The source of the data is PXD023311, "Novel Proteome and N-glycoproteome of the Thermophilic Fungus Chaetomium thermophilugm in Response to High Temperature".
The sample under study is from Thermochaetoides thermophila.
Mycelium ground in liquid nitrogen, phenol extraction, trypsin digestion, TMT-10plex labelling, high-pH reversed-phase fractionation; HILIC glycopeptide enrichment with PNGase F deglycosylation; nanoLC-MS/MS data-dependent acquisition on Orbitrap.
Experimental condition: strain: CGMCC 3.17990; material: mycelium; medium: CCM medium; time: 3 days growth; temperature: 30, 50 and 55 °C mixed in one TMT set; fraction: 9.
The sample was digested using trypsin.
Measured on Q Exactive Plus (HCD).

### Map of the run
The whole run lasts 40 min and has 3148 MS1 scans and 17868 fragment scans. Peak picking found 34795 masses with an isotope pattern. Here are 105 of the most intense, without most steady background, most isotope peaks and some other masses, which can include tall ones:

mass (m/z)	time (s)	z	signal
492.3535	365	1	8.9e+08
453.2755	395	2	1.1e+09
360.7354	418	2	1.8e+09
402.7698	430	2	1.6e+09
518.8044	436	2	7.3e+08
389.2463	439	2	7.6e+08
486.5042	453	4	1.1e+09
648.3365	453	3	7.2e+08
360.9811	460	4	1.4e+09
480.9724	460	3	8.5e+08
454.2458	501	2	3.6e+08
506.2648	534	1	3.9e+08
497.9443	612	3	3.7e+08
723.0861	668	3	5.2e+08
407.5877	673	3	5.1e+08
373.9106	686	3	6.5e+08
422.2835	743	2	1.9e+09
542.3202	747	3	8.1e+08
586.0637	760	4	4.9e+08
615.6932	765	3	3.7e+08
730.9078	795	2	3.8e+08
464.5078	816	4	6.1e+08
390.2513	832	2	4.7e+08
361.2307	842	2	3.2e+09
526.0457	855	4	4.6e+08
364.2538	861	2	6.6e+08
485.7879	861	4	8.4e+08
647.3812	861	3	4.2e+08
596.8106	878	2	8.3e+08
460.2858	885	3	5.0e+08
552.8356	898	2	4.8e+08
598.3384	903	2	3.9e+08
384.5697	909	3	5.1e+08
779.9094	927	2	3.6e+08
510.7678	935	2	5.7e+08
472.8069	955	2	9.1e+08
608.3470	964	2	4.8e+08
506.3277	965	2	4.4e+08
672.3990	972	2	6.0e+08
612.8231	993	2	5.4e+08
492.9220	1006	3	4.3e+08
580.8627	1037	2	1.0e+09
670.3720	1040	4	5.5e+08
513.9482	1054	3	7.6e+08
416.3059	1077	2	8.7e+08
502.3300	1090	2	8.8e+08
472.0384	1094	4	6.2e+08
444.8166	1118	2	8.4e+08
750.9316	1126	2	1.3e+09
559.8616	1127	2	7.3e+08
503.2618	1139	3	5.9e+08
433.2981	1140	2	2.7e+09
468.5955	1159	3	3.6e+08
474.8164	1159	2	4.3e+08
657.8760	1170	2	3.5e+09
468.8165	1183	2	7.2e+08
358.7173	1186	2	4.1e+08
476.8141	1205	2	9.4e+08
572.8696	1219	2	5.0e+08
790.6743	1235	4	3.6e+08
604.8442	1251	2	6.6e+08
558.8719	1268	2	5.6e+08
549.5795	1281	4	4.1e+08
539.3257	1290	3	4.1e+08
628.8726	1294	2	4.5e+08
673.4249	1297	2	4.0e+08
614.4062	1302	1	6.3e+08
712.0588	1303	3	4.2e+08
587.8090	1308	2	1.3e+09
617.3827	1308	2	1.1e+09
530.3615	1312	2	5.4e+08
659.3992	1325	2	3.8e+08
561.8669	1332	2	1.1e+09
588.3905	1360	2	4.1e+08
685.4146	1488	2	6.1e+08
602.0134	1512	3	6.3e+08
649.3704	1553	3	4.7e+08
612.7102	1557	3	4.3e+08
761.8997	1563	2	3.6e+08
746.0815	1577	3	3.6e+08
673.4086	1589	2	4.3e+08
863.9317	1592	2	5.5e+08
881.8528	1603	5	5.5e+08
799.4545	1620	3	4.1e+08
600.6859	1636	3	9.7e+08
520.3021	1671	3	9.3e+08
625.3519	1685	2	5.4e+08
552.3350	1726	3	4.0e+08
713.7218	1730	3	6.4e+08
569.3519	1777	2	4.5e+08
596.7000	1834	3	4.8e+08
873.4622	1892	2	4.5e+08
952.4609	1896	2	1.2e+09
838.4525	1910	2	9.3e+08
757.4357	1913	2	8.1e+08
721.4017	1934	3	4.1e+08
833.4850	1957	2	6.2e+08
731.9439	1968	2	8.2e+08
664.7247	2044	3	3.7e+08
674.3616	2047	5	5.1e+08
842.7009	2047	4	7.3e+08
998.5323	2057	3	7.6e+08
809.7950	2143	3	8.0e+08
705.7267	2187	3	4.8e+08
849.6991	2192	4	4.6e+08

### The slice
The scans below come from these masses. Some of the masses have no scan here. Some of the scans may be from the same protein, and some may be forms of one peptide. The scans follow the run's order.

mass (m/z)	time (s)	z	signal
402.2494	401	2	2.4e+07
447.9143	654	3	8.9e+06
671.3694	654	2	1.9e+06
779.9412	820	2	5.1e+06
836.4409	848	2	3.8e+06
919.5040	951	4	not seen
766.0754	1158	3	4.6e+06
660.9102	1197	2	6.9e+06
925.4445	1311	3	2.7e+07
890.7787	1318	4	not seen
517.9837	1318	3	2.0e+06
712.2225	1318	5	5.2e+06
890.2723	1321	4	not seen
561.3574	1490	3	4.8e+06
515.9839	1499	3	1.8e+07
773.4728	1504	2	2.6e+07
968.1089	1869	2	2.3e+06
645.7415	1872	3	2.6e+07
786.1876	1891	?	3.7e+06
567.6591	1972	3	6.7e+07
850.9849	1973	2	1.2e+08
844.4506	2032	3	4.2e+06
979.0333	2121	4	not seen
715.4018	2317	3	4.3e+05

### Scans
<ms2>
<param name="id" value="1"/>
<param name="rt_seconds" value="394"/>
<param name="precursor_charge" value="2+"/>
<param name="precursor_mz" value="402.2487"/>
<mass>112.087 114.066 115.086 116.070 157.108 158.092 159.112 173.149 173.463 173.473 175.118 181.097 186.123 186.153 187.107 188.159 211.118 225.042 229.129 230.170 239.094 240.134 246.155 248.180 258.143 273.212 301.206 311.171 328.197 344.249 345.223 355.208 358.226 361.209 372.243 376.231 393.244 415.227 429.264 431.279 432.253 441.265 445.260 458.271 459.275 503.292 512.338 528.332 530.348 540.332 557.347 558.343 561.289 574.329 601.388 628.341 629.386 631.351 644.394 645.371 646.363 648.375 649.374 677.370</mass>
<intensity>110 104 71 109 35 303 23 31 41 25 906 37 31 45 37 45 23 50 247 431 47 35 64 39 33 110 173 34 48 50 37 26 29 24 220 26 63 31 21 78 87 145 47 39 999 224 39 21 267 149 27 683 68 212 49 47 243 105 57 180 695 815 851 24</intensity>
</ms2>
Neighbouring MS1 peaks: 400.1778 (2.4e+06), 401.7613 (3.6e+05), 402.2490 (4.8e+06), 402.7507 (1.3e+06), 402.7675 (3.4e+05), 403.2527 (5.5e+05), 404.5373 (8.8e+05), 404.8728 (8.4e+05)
Fragment matches: nothing assigned
Peptide: unassigned

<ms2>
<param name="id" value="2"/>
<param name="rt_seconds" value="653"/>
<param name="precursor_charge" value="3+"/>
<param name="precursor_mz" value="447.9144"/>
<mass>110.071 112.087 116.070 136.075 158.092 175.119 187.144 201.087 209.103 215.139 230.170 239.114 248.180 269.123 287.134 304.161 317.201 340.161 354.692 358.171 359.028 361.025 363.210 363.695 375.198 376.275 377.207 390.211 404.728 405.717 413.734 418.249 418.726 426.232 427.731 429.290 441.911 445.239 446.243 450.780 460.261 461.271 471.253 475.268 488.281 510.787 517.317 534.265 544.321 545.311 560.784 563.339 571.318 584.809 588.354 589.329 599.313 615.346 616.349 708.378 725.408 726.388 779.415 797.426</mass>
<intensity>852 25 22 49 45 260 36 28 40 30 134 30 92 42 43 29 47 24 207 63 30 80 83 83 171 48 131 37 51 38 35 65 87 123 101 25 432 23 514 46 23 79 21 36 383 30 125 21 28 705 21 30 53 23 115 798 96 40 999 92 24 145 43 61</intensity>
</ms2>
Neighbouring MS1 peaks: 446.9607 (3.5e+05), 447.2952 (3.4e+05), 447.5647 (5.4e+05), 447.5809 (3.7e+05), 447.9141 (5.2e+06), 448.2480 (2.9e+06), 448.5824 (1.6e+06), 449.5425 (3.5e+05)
Fragment matches: y1+ 175.12, y2+ 304.16, y3+ 375.20, y4+ 488.28, y5+ 589.33, y6+ 726.39, y6++ 363.70, y7+ 797.43, b1+ 317.20, b2+ 446.24, b3+ 545.31, b4+ 616.35, b5++ 377.21, b6++ 427.73, y1-NH3+ 158.09, y2-NH3+ 287.13, y3-NH3+ 358.17, y4-NH3+ 471.25, y5-H2O+ 571.32, y6-H2O+ 708.38, y6-H2O++ 354.69, y7-H2O+ 779.42, y7-H2O++ 390.21, b6-H2O++ 418.73, b7-H2O++ 475.27, b8-H2O++ 510.79, a2+ 418.25, a3+ 517.32, a4+ 588.35, prec-H2O+++ 441.91, int. TL-CO 187.14, int. AE 201.09, int. AH 209.10, int. TL 215.14, int. HT 239.11, imm(H) 110.07, imm(R-NH3) 112.09, cleaved tag 230.17
Peptide: (+229.16)-SEVAHTLAER (0.99)

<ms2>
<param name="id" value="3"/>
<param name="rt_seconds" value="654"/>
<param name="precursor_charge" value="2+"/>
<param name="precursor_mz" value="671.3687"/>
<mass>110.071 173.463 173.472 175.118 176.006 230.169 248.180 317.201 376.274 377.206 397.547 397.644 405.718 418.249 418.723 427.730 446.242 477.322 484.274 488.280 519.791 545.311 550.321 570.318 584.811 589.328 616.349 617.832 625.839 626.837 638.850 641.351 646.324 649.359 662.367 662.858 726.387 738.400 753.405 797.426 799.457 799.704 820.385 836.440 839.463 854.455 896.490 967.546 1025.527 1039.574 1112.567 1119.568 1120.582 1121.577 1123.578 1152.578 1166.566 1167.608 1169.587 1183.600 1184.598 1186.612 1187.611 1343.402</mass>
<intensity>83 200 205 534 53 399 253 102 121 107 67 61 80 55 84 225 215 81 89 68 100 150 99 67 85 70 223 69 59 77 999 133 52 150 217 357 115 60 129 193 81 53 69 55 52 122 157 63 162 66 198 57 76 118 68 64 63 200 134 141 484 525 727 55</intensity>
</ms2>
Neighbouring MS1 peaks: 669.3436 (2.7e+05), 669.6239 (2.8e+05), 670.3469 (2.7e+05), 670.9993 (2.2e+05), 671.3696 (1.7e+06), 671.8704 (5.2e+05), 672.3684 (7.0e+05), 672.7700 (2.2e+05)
The same neutral mass as scan 2, in a different charge state and at about the same time. Recurring here: that scan's b4+, b5++, b6++, y1+, y4+, y5+, y6+ and y7+.
Fragment matches: y1+ 175.12, y4+ 488.28, y5+ 589.33, y6+ 726.39, y7+ 797.43, y8+ 896.49, y9+ 1025.53, b1+ 317.20, b2+ 446.24, b3+ 545.31, b4+ 616.35, b5+ 753.41, b5++ 377.21, b6+ 854.46, b6++ 427.73, b7+ 967.55, b7++ 484.27, b8++ 519.79, b9+ 1167.61, b6-H2O+ 836.44, b6-H2O++ 418.72, a2+ 418.25, prec-H2O++ 662.37, prec-NH3++ 662.86, imm(H) 110.07, cleaved tag 230.17
Peptide: (+229.16)-SEVAHTLAER (0.99)

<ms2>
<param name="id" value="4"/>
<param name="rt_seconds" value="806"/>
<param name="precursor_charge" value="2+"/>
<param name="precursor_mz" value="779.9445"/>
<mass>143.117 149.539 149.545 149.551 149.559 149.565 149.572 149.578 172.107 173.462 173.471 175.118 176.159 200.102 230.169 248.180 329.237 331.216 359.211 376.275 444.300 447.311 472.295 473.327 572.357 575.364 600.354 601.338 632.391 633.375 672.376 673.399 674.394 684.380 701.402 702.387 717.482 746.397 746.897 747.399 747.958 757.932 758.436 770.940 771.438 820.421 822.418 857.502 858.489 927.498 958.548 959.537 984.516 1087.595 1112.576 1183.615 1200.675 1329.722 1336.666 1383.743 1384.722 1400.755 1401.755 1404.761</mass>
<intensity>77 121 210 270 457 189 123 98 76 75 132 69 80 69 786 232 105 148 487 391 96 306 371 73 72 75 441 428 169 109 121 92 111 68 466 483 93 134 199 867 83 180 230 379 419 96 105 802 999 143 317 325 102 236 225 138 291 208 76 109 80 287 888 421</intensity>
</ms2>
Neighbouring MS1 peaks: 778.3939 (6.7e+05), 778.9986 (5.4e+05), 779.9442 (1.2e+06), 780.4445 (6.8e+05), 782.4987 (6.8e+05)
Fragment matches: y1+ 376.28, y2+ 447.31, y3+ 575.36, y4+ 632.39, y6+ 857.50, y7+ 958.55, y8+ 1087.60, y9+ 1200.68, b1+ 359.21, b2+ 472.30, b3+ 601.34, b4+ 702.39, b6+ 927.50, b7+ 984.52, b8+ 1112.58, b9+ 1183.62, b4-H2O+ 684.38, a1+ 331.22, a2+ 444.30, a4+ 674.39, prec-H2O++ 770.94, prec-NH3++ 771.44, cleaved tag 230.17
Peptide: (+229.16)-ELQ(+0.98)TPQGQAK(+229.16) (0.85) or (+229.16)-ELQTPQ(+0.98)GQAK(+229.16) (0.10)

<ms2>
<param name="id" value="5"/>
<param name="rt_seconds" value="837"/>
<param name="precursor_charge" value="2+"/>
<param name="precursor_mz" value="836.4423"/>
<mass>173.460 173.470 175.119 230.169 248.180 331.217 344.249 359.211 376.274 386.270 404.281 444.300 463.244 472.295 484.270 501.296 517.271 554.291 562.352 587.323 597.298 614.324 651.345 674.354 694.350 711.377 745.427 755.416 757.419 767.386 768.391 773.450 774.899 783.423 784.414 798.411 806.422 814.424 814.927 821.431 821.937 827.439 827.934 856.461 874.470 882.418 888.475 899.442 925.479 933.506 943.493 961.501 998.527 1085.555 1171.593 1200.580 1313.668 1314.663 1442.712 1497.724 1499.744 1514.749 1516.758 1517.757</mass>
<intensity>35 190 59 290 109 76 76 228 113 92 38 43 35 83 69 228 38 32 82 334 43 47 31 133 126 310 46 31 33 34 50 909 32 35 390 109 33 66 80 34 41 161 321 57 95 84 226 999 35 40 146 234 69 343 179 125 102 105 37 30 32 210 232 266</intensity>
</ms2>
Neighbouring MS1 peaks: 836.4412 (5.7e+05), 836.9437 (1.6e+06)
Fragment matches: y1+ 175.12, y5+ 517.27, y6+ 614.32, y7+ 711.38, y8+ 798.41, y10+ 998.53, y11+ 1085.56, y12+ 1200.58, y13+ 1313.67, b1+ 359.21, b2+ 472.30, b3+ 587.32, b4+ 674.35, b6+ 874.47, b7+ 961.50, y6-NH3+ 597.30, y7-NH3+ 694.35, b5-H2O+ 755.42, b6-H2O+ 856.46, b7-H2O+ 943.49, a1+ 331.22, a2+ 444.30, a7+ 933.51, prec-H2O++ 827.44, cleaved tag 230.17, y13+ M+1 1314.66
Peptide: (+229.16)-EIDSVTSPPPTSGR (0.99)

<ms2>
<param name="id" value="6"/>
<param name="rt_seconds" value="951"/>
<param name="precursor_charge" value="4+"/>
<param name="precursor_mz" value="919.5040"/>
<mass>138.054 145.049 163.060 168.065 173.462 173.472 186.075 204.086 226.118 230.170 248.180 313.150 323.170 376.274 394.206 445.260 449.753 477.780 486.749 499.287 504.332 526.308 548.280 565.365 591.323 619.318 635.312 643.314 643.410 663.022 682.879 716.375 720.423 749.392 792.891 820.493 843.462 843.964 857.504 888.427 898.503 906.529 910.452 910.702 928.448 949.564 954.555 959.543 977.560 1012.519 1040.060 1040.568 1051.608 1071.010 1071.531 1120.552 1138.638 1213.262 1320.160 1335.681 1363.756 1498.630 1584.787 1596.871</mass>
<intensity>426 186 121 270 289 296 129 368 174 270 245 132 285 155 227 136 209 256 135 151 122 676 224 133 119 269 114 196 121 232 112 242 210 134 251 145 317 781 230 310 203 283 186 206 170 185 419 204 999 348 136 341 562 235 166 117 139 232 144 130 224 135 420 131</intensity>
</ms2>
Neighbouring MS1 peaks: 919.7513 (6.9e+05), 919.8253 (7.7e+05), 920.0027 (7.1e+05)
Fragment matches: y1+ 376.27, y2+ 504.33, y5+ 857.50, y6+ 954.56, y6++ 477.78, y7+ 1051.61, y7++ 526.31, y8+ 1138.64, y10+ 1363.76, y13++ 843.46, y17++ 1040.06, b6+ 720.42, b8+ 906.53, b9+ 977.56, b9-H2O+ 959.54, a9+ 949.56, int. PQS 313.15, int. PPQ 323.17, int. QAPP 394.21, int. PPPQQ 548.28, int. PPPQQA 619.32, int. PPQPQS 635.31, cleaved tag 230.17, y13++ M+1 843.96, y17++ M+1 1040.57
Peptide: (+229.16)-AGPPPAVSAPPPQQAPPQAPPQPQSPPPQQQK(+229.16) with an M+1 precursor (0.85)

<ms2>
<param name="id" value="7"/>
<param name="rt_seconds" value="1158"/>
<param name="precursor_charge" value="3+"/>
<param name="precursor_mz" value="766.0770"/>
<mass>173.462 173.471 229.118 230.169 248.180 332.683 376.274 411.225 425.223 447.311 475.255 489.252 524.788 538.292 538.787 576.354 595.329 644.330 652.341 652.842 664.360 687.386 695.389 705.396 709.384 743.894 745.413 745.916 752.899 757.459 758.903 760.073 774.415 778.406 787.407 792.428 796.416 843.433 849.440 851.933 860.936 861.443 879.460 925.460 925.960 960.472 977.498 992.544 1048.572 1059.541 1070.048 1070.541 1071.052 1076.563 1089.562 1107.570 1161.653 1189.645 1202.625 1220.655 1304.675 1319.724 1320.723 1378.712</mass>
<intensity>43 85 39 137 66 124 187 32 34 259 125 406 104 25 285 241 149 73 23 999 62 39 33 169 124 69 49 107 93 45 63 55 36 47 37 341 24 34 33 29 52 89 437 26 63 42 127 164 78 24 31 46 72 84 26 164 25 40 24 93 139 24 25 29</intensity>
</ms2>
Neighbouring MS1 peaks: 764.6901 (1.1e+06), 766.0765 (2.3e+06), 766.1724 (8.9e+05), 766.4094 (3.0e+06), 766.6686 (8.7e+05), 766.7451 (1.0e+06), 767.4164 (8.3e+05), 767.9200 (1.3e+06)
Fragment matches: y1+ 376.27, y2+ 447.31, y3+ 576.35, y4+ 705.40, y5+ 792.43, y6+ 879.46, y7+ 992.54, y8+ 1107.57, y9+ 1220.66, y10+ 1319.72, b3+ 664.36, b3++ 332.68, b4+ 778.41, b5+ 849.44, b5++ 425.22, b6+ 977.50, b6++ 489.25, b7+ 1076.56, b7++ 538.79, b8+ 1189.65, b8++ 595.33, b9+ 1304.68, b9++ 652.84, b10++ 709.38, b11++ 752.90, b12++ 796.42, b13++ 860.94, b14++ 925.46, y4-H2O+ 687.39, y5-H2O+ 774.42, y6-H2O+ 861.44, y8-H2O+ 1089.56, b6-NH3+ 960.47, b7-NH3+ 1059.54, b9-NH3++ 644.33, b11-H2O++ 743.89, b12-H2O++ 787.41, b13-H2O++ 851.93, a7+ 1048.57, a8+ 1161.65, prec-H2O+++ 760.07, int. LD 229.12, cleaved tag 230.17, y10+ M+1 1320.72
Peptide: (+229.16)-RYDNAQVLDLSSEEAK(+229.16) (0.99)

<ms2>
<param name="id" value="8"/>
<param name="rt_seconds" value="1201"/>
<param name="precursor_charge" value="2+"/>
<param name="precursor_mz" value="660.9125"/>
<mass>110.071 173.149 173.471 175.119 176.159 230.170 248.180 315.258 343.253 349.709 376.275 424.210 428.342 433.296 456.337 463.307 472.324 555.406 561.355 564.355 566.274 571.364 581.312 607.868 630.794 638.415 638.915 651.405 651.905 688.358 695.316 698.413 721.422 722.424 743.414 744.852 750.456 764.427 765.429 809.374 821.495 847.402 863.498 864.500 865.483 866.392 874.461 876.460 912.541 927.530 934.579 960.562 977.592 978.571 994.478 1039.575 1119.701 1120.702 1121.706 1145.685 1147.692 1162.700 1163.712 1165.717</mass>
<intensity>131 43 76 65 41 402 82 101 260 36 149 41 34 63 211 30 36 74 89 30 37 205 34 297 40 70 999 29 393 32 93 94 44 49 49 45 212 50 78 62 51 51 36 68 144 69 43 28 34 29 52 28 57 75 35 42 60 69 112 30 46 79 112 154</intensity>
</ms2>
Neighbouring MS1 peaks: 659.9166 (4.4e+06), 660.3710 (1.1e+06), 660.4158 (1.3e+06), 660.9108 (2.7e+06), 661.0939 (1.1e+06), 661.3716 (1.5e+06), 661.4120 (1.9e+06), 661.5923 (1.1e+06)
Fragment matches: y1+ 376.28, y2+ 463.31, y3+ 564.36, y5+ 750.46, y6+ 865.48, y7+ 978.57, b1+ 343.25, b2+ 456.34, b3+ 571.36, y7-H2O+ 960.56, b7-H2O+ 927.53, a1+ 315.26, a2+ 428.34, prec-H2O++ 651.91, cleaved tag 230.17
Peptide: (+229.16)-LIN(+0.98)SVTSK(+229.16) (0.99)

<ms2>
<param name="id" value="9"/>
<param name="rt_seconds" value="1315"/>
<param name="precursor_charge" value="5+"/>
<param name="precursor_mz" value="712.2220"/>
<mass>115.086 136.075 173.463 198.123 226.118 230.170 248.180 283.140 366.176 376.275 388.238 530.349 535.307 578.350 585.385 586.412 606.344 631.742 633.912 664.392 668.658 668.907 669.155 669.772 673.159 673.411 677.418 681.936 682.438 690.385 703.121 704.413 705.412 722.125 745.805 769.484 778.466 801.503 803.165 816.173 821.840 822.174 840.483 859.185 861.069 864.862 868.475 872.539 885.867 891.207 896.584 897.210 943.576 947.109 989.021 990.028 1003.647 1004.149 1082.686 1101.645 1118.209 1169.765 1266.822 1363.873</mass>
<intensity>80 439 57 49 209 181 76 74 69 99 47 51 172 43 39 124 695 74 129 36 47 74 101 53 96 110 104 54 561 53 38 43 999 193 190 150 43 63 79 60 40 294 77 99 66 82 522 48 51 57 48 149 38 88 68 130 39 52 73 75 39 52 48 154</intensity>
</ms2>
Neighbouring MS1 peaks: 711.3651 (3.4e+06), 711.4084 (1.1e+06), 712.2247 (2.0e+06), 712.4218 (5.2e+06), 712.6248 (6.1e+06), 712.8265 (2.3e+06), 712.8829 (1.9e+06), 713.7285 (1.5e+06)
Fragment matches: y1+ 376.28, y3+ 586.41, y6+ 1169.77, y6++ 585.39, y7+ 1266.82, y7++ 633.91, y8+ 1363.87, y8++ 682.44, y9++ 861.07, y10++ 896.58, y11++ 947.11, y11+++ 631.74, y12++ 1003.65, y13+++ 703.12, y14++ 1082.69, y14+++ 722.13, y15++ 1118.21, y15+++ 745.81, y16+++ 769.48, y17+++ 803.17, y18+++ 822.17, y19+++ 864.86, y20+++ 897.21, b2+ 388.24, b3+ 535.31, b4+ 606.34, b5+ 705.41, b6+ 868.48, a4+ 578.35, a5+ 677.42, a6+ 840.48, int. PQ-CO 198.12, int. PQ 226.12, int. PQG 283.14, int. TAK(+229.16) 530.35, int. PPPK(+229.16)E 778.47, imm(Y) 136.08, cleaved tag 230.17, y12++ M+1 1004.15
Peptide: (+229.16)-SAFAVYPQGTAAGTITAK(+229.16)PPPK(+229.16)EPLK(+229.16) (0.99)

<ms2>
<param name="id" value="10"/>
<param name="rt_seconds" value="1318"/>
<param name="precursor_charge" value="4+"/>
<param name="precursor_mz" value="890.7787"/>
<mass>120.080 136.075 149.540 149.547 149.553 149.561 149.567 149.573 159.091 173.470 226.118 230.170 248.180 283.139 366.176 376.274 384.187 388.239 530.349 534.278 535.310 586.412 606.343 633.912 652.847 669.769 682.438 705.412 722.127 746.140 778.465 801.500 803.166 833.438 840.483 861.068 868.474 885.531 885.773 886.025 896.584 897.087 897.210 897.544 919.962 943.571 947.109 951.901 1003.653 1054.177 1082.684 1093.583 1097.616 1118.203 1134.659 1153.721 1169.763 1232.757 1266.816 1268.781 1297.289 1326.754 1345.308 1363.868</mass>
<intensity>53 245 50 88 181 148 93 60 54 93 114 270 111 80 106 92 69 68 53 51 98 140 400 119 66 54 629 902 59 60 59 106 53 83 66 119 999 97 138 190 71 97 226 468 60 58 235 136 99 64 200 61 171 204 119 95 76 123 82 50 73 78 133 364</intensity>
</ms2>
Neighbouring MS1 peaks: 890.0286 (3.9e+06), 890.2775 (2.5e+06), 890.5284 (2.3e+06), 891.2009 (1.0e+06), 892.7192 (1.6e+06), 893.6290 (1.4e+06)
Fragment matches: y1+ 376.27, y3+ 586.41, y6+ 1169.76, y7+ 1266.82, y7++ 633.91, y8+ 1363.87, y8++ 682.44, y9++ 861.07, y10++ 896.58, y11++ 947.11, y12++ 1003.65, y13++ 1054.18, y14++ 1082.68, y14+++ 722.13, y15++ 1118.20, y16++ 1153.72, y17+++ 803.17, y18++ 1232.76, y20++ 1345.31, y20+++ 897.21, b2+ 388.24, b3+ 535.31, b4+ 606.34, b5+ 705.41, b6+ 868.47, b8+ 1093.58, b18++ 1097.62, a6+ 840.48, prec-H2O++++ 885.53, prec-NH3++++ 885.77, int. PQ 226.12, int. PQG 283.14, int. PQGT 384.19, int. TAK(+229.16) 530.35, int. PPPK(+229.16)E 778.47, imm(F) 120.08, imm(Y) 136.08, cleaved tag 230.17, prec-NH3++++ M+1 886.03, y10++ M+1 897.09, y20+++ M+1 897.54
Peptide: (+229.16)-SAFAVYPQGTAAGTITAK(+229.16)PPPK(+229.16)EPLK(+229.16) with an M+3 precursor (0.99)

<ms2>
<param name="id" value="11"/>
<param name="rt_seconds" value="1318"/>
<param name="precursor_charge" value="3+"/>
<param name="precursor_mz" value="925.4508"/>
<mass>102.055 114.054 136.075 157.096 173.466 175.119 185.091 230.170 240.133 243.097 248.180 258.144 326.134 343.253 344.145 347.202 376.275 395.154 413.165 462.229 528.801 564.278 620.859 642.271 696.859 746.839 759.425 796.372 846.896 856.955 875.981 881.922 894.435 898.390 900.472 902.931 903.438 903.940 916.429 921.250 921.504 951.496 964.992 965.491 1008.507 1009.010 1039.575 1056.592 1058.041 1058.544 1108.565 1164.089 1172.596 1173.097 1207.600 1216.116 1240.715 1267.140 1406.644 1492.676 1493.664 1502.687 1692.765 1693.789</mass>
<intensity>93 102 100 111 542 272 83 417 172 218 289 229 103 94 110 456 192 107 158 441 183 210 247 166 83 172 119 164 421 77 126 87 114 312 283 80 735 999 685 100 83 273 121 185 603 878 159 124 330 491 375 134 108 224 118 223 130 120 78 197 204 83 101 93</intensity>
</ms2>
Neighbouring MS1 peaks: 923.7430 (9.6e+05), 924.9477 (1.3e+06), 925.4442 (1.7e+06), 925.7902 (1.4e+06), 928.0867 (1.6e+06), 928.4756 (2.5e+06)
Fragment matches: y1+ 175.12, y6+ 759.43, y9+ 1056.59, y9++ 528.80, y11+ 1240.72, y11++ 620.86, y16++ 856.96, y17++ 900.47, y18++ 964.99, y19++ 1008.51, y20++ 1058.04, y21++ 1108.57, y22++ 1172.60, y23++ 1216.12, b1+ 114.05, b2+ 243.10, b3+ 344.15, y9-NH3+ 1039.58, y22-NH3++ 1164.09, y23-NH3++ 1207.60, b3-H2O+ 326.13, b4-H2O+ 413.17, b6-H2O+ 642.27, imm(E) 102.06, imm(Y) 136.08, y18++ M+1 965.49, y19++ M+1 1009.01, y20++ M+1 1058.54, y22++ M+1 1173.10
Peptide: (+42.01)-AETSQTVSESASQADLAPSLPAYRPR (0.90)

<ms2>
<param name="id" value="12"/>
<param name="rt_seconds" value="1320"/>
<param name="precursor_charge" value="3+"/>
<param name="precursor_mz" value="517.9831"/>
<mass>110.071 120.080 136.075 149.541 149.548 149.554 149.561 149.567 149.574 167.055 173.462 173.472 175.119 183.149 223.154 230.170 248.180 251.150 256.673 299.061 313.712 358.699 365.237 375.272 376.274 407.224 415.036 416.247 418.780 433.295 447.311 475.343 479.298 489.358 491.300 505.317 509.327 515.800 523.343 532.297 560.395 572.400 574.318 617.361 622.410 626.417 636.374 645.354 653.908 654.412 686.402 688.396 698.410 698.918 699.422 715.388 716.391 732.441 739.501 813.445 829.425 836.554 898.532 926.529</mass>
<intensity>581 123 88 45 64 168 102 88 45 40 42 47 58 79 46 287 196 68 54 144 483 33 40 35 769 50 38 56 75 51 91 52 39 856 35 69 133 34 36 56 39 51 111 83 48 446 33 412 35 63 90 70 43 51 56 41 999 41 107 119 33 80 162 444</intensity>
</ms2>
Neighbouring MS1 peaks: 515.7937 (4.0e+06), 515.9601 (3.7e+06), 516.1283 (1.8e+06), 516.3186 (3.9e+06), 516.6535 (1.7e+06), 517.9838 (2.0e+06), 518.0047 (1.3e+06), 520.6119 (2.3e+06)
Fragment matches: nothing assigned
Peptide: none found

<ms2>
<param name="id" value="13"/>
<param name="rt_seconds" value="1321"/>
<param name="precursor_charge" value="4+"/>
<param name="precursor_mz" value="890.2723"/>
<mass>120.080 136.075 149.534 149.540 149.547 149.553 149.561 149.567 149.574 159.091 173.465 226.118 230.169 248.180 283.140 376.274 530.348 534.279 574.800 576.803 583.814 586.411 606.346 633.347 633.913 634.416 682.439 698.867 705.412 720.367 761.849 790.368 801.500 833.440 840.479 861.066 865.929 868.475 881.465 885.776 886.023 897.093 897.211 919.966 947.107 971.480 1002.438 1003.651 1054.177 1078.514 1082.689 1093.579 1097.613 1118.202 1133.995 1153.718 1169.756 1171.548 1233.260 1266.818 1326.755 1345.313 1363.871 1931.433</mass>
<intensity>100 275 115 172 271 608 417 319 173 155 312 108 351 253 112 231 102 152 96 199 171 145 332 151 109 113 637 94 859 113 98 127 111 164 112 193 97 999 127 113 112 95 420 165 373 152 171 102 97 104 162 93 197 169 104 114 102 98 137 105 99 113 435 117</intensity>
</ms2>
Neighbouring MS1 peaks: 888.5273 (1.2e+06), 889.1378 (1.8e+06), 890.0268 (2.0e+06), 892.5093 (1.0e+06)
Fragment matches: y1+ 376.27, y3+ 586.41, y6+ 1169.76, y7+ 1266.82, y7++ 633.91, y8+ 1363.87, y8++ 682.44, y9++ 861.07, y11++ 947.11, y12++ 1003.65, y13++ 1054.18, y14++ 1082.69, y15++ 1118.20, y16++ 1153.72, y20++ 1345.31, y20+++ 897.21, b4+ 606.35, b5+ 705.41, b6+ 868.48, b8+ 1093.58, b18++ 1097.61, a6+ 840.48, prec-NH3++++ 885.78, int. PQ 226.12, int. PQG 283.14, int. TAK(+229.16) 530.35, imm(F) 120.08, imm(Y) 136.08, cleaved tag 230.17, y7++ M+1 634.42, prec-NH3++++ M+1 886.02
Peptide: (+229.16)-SAFAVYPQGTAAGTITAK(+229.16)PPPK(+229.16)EPLK(+229.16) with an M+1 precursor (0.98)

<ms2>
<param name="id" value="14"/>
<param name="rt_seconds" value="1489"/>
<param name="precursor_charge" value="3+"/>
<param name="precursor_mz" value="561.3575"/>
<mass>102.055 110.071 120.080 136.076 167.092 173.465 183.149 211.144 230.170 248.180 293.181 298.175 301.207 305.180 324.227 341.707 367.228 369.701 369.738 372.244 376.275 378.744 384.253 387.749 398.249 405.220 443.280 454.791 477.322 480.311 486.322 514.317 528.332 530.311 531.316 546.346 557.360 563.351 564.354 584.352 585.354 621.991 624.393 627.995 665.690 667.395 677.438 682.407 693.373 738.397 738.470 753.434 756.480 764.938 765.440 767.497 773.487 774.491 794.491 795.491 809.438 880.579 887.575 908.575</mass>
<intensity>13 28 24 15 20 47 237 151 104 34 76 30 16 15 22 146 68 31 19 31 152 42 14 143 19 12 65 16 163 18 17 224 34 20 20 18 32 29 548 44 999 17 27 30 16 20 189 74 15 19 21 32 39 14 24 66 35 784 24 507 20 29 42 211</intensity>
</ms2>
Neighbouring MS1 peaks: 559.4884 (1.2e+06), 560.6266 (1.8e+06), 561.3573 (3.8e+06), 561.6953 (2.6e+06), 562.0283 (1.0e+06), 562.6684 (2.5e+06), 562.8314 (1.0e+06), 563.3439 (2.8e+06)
Fragment matches: y1+ 376.28, y2+ 477.32, y3+ 564.35, y4+ 677.44, y5+ 774.49, y5++ 387.75, y6+ 887.58, b1+ 301.21, b2+ 372.24, b3+ 443.28, b4+ 514.32, b5+ 585.35, b6+ 682.41, b7+ 795.49, b8+ 908.58, y3-H2O+ 546.35, y5-H2O+ 756.48, y5-H2O++ 378.74, a4+ 486.32, a5+ 557.36, a7+ 767.50, a8+ 880.58, int. PI-CO 183.15, int. PI 211.14, int. PLS 298.18, int. PIL 324.23, cleaved tag 230.17
Peptide: (+229.16)-AAAAAPILPLSTK(+229.16) (0.99)

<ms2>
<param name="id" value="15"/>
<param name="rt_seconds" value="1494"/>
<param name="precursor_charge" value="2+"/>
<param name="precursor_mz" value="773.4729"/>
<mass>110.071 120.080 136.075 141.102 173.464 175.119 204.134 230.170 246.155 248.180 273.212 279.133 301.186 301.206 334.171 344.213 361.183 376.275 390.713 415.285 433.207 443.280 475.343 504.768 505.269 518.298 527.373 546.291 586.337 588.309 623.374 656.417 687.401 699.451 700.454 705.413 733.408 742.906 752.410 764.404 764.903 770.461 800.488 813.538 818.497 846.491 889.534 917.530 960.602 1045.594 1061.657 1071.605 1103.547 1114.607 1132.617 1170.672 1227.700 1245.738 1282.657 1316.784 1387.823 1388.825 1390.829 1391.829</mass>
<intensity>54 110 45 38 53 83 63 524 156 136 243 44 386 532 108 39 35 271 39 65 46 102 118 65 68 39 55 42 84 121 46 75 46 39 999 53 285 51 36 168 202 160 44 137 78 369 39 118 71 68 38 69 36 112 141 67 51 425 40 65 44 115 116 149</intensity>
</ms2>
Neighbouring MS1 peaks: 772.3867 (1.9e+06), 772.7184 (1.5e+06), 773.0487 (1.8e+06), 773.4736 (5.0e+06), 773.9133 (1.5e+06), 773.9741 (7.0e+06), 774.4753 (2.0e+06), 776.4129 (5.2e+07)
Fragment matches: y1+ 376.28, y2+ 475.34, y4+ 700.45, y5+ 813.54, y6+ 960.60, y7+ 1061.66, y9+ 1245.74, y9++ 623.37, b1+ 301.21, b4+ 586.34, b5+ 733.41, b6+ 846.49, b8+ 1071.61, b9+ 1170.67, a1+ 273.21, a5+ 705.41, a6+ 818.50, int. PSTF 433.21, int. PSTFL 546.29, imm(F) 120.08, cleaved tag 230.17
Peptide: (+229.16)-APSTFLPQVK(+229.16) (0.99)

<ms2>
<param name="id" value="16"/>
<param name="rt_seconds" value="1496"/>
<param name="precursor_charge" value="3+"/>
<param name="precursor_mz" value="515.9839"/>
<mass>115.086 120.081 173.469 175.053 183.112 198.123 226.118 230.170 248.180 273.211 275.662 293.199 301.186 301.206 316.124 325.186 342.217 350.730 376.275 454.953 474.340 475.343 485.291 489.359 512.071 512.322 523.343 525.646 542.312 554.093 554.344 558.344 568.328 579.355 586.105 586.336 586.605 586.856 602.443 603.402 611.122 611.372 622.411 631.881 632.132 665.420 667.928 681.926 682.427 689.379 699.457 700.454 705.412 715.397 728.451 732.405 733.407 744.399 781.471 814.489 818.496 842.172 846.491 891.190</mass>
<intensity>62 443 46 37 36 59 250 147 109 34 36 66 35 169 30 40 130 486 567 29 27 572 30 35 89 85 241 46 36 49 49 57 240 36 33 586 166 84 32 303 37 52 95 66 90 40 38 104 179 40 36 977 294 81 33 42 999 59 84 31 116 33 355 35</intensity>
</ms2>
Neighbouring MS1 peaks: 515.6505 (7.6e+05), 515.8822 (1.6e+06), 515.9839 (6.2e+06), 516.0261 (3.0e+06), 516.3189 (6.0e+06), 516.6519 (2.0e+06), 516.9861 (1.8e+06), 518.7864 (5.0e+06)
The same neutral mass as scan 15, in a different charge state and at about the same time. The peaks in common include that scan's b1+, b4+, b5+, b6+, y1+, y2+ and y4+.
Fragment matches: y1+ 376.28, y2+ 475.34, y3+ 603.40, y4+ 700.45, y4++ 350.73, b1+ 301.21, b3+ 485.29, b4+ 586.34, b5+ 733.41, b6+ 846.49, y4-NH3++ 342.22, b4-H2O+ 568.33, b5-H2O+ 715.40, a1+ 273.21, a4+ 558.34, a5+ 705.41, a6+ 818.50, int. PQ-CO 198.12, int. PQ 226.12, int. PQV 325.19, imm(F) 120.08, cleaved tag 230.17
Peptide: (+229.16)-APSTFLPQVK(+229.16) (0.99)

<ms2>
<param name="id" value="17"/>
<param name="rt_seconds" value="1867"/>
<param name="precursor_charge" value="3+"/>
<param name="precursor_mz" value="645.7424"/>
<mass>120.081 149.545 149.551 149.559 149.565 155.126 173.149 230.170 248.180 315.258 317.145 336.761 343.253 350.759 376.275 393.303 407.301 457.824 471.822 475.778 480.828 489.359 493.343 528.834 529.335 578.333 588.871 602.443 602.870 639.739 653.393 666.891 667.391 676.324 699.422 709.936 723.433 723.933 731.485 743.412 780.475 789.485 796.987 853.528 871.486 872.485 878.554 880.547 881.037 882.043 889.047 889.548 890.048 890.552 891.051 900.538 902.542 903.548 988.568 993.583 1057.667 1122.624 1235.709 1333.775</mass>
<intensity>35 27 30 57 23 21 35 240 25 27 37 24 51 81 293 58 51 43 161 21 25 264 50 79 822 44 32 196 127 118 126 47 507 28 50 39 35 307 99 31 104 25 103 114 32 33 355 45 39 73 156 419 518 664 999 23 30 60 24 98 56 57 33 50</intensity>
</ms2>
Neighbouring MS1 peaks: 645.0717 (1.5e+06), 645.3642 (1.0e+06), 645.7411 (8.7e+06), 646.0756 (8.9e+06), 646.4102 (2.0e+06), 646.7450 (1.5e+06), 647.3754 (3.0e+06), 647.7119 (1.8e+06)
Fragment matches: y1+ 376.28, y2+ 489.36, y3+ 602.44, y4+ 731.49, y5+ 878.55, y6+ 993.58, y7+ 1122.62, y8+ 1235.71, y9++ 796.99, b1+ 343.25, b2++ 350.76, b3++ 407.30, b4++ 471.82, b5+ 1057.67, b5++ 529.34, b6++ 602.87, b7+ 1333.78, b7++ 667.39, b8++ 723.93, b9++ 780.48, a1+ 315.26, prec-H2O+++ 639.74, imm(F) 120.08, cleaved tag 230.17
Peptide: (+229.16)-LK(+229.16)IEDFELLK(+229.16) (0.99)

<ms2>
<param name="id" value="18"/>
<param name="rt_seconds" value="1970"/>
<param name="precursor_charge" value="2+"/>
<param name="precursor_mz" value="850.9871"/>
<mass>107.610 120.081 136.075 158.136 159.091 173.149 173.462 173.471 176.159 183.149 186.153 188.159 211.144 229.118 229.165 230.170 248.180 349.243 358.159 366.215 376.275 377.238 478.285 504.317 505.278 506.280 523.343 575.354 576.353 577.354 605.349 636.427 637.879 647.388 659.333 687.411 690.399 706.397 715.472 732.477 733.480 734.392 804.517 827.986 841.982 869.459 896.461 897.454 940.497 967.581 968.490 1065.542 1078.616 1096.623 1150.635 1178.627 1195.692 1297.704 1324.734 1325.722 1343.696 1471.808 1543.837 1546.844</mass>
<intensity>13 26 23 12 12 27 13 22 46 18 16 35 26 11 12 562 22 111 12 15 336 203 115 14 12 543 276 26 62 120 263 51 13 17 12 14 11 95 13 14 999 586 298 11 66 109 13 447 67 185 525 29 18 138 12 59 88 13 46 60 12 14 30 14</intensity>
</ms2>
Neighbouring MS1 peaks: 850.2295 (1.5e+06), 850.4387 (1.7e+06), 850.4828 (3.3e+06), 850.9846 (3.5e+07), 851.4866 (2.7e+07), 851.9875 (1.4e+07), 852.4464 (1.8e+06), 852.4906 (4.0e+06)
Fragment matches: y1+ 376.28, y2+ 523.34, y3+ 636.43, y4+ 733.48, y5+ 804.52, y6+ 967.58, y7+ 1096.62, y8+ 1195.69, y9+ 1324.73, b1+ 377.24, b2+ 506.28, b3+ 605.35, b4+ 734.39, b5+ 897.45, b6+ 968.49, b7+ 1065.54, b8+ 1178.63, y4-H2O+ 715.47, y7-H2O+ 1078.62, a1+ 349.24, a2+ 478.29, a3+ 577.35, a4+ 706.40, a5+ 869.46, a6+ 940.50, a8+ 1150.64, prec-H2O++ 841.98, int. PL-CO 183.15, int. PL 211.14, int. EV 229.12, int. EVE 358.16, imm(F) 120.08, imm(Y) 136.08, cleaved tag 230.17
Peptide: (+229.16)-FEVEYAPLFK(+229.16) (0.99)

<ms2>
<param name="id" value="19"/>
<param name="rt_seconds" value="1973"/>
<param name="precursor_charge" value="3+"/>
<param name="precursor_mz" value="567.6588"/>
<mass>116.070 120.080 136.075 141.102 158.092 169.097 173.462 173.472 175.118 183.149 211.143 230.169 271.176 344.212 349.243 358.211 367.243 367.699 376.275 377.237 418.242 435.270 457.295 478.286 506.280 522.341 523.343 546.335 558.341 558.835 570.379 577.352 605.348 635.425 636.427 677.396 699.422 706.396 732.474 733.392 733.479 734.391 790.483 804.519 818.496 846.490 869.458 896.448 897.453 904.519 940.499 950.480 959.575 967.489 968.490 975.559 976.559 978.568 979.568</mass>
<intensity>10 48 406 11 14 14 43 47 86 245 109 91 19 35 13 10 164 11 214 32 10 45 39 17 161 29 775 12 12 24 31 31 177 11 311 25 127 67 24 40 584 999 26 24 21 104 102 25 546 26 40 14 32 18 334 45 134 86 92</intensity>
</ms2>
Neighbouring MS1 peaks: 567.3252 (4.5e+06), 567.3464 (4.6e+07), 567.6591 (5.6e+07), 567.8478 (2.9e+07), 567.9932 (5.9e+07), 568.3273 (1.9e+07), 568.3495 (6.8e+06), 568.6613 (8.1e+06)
Same neutral mass as scan 18, at another charge and at about the same time. The peaks in common include scan 18's b4+, b5+, b6+, y1+, y2+, y3+, y4+ and y5+.
Fragment matches: y1+ 376.28, y2+ 523.34, y3+ 636.43, y4+ 733.48, y4++ 367.24, y5+ 804.52, b1+ 377.24, b2+ 506.28, b3+ 605.35, b4+ 734.39, b5+ 897.45, b6+ 968.49, b6-H2O+ 950.48, a1+ 349.24, a2+ 478.29, a3+ 577.35, a4+ 706.40, a5+ 869.46, a6+ 940.50, int. AP-CO 141.10, int. AP 169.10, int. PL-CO 183.15, int. PL 211.14, int. PLF 358.21, imm(F) 120.08, imm(Y) 136.08, cleaved tag 230.17
Peptide: (+229.16)-FEVEYAPLFK(+229.16) (0.99)

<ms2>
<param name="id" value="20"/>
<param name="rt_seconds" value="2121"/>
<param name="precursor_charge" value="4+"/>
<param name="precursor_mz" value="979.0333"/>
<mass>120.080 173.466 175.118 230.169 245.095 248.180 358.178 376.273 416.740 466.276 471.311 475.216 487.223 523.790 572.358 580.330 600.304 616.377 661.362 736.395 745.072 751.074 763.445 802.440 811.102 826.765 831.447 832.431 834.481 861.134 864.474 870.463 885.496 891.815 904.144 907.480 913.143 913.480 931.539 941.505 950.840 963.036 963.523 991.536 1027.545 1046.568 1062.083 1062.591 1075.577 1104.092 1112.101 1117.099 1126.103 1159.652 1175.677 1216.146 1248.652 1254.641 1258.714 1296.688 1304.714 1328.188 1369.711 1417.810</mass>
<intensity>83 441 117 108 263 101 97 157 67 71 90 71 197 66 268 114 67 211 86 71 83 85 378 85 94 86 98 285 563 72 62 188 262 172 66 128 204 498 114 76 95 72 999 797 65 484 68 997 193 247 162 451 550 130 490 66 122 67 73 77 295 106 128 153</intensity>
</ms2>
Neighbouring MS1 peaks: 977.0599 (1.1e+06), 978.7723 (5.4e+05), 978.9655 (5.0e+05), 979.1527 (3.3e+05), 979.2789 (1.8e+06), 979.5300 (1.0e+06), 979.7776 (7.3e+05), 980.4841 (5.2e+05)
Fragment matches: y1+ 175.12, y5+ 616.38, y6+ 763.45, y7+ 834.48, y8+ 963.52, y9+ 1062.59, y10+ 1175.68, y11+ 1304.71, y12+ 1417.81, y14++ 831.45, y27+++ 1027.55, b2+ 471.31, b3+ 572.36, b6+ 931.54, b7+ 1046.57, b8+ 1159.65, b9+ 1258.71, b13++ 885.50, b15++ 991.54, b15+++ 661.36, b17++ 1075.58, b18++ 1126.10, b18+++ 751.07, b20+++ 832.43, b22+++ 913.14, b23+++ 950.84, b18-H2O++ 1117.10, int. PM(+15.99) 245.10, int. PM(+15.99)L 358.18, int. PYVD 475.22, int. PM(+15.99)LE 487.22, int. PM(+15.99)LEI 600.30, imm(F) 120.08, cleaved tag 230.17, b22+++ M+1 913.48
Peptide: (+229.16)-LQTPYVDIVFAHRPDPATPM(+15.99)LEIVEAFTQVIR with an M+1 precursor (0.90)

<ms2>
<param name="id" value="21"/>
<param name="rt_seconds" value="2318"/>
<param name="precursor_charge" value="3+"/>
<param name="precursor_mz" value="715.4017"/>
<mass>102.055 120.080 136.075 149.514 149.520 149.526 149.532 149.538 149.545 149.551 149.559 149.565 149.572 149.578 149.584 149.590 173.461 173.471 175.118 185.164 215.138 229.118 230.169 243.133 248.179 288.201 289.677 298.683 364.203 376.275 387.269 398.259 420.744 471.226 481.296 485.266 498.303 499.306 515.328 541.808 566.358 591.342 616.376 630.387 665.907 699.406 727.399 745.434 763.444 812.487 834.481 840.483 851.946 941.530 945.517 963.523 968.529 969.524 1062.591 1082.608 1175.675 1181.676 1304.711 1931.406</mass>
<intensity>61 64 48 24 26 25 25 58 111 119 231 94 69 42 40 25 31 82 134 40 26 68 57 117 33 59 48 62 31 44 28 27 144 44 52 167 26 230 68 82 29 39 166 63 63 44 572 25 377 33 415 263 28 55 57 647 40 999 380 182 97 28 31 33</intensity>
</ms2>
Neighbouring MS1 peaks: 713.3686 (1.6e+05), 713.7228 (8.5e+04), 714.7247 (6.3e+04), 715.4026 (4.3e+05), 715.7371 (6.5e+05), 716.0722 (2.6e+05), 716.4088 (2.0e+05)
Fragment matches: y1+ 175.12, y2+ 288.20, y3+ 387.27, y4+ 515.33, y5+ 616.38, y6+ 763.44, y7+ 834.48, y8+ 963.52, y9+ 1062.59, y10+ 1175.68, y11+ 1304.71, b2+ 398.26, b3+ 499.31, b5+ 727.40, b6+ 840.48, b7+ 969.52, b8+ 1082.61, b9+ 1181.68, y4-NH3+ 498.30, y6-H2O+ 745.43, y8-H2O+ 945.52, b3-H2O+ 481.30, a5+ 699.41, a6+ 812.49, a7+ 941.53, int. LE-CO 215.14, int. VE 229.12, int. LE 243.13, int. PMLE 471.23, imm(E) 102.06, imm(F) 120.08, cleaved tag 230.17
Peptide: (+229.16)-PATPMLEIVEAFTQVIR (0.99)

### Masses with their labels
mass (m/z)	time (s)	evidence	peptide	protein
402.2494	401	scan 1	unassigned	-
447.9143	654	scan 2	(+229.16)-SEVAHTLAER	non-specific serine/threonine protein kinase (G0S6P6)
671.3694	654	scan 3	(+229.16)-SEVAHTLAER	non-specific serine/threonine protein kinase (G0S6P6)
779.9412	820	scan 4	(+229.16)-ELQ(+0.98)TPQGQAK(+229.16) (site uncertain)	NADP-dependent oxidoreductase domain-containing protein (G0SI00)
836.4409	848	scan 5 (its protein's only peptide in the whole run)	(+229.16)-EIDSVTSPPPTSGR	Serine/threonine-protein kinase MEC1 (G0S1R8) (rests on one peptide)
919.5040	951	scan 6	(+229.16)-AGPPPAVSAPPPQQAPPQAPPQPQSPPPQQQK(+229.16) with an M+1 precursor	Protein transport protein SEC31 (G0RZE3)
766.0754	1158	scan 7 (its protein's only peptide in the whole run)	(+229.16)-RYDNAQVLDLSSEEAK(+229.16)	5'-3' exoribonuclease 1 (G0S7R0) (rests on one peptide)
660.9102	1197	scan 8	(+229.16)-LIN(+0.98)SVTSK(+229.16)	Protein transport protein SEC31 (G0RZE3)
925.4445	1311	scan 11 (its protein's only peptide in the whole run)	(+42.01)-AETSQTVSESASQADLAPSLPAYRPR	Endodeoxyribonuclease-like protein (G0RYK9) (rests on one peptide)
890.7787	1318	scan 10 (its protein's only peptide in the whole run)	(+229.16)-SAFAVYPQGTAAGTITAK(+229.16)PPPK(+229.16)EPLK(+229.16) with an M+3 precursor	Putative ribosomal protein (G0SHG0) (rests on one peptide)
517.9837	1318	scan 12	unassigned	-
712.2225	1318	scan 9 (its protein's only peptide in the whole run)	(+229.16)-SAFAVYPQGTAAGTITAK(+229.16)PPPK(+229.16)EPLK(+229.16)	Putative ribosomal protein (G0SHG0) (rests on one peptide)
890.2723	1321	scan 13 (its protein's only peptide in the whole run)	(+229.16)-SAFAVYPQGTAAGTITAK(+229.16)PPPK(+229.16)EPLK(+229.16) with an M+1 precursor	Putative ribosomal protein (G0SHG0) (rests on one peptide)
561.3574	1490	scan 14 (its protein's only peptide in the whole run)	(+229.16)-AAAAAPILPLSTK(+229.16)	Sugar phosphate transporter domain-containing protein (G0RYD2) (rests on one peptide)
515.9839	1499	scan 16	(+229.16)-APSTFLPQVK(+229.16)	Protein transport protein SEC31 (G0RZE3)
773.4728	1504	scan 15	(+229.16)-APSTFLPQVK(+229.16)	Protein transport protein SEC31 (G0RZE3)
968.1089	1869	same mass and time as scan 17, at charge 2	(+229.16)-LK(+229.16)IEDFELLK(+229.16)	non-specific serine/threonine protein kinase (G0S6P6)
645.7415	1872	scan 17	(+229.16)-LK(+229.16)IEDFELLK(+229.16)	non-specific serine/threonine protein kinase (G0S6P6)
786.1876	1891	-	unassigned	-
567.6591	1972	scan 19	(+229.16)-FEVEYAPLFK(+229.16)	NADP-dependent oxidoreductase domain-containing protein (G0SI00)
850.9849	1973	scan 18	(+229.16)-FEVEYAPLFK(+229.16)	NADP-dependent oxidoreductase domain-containing protein (G0SI00)
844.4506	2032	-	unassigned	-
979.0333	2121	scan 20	(+229.16)-LQTPYVDIVFAHRPDPATPM(+15.99)LEIVEAFTQVIR with an M+1 precursor	NADP-dependent oxidoreductase domain-containing protein (G0SI00)
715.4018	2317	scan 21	(+229.16)-PATPMLEIVEAFTQVIR	NADP-dependent oxidoreductase domain-containing protein (G0SI00)

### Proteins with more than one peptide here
- Scans 2, 3 and 17: 2 peptides of non-specific serine/threonine protein kinase (CTHT_0035130, G0S6P6, Chaetomium thermophilum). These scans cover residues 287-296 and 332-341 of its 637 residues.
- Scans 4, 18, 19, 20 and 21: 4 peptides of NADP-dependent oxidoreductase domain-containing protein (CTHT_0073980, G0SI00, Chaetomium thermophilum). These scans cover residues 128-159, 207-216 and 260-269 of its 353 residues.
- Scans 6, 8, 15 and 16: 3 peptides of Protein transport protein SEC31 (CTHT_0002660, G0RZE3, Chaetomium thermophilum). These scans cover residues 608-615, 1088-1119 and 1152-1161 of its 1235 residues.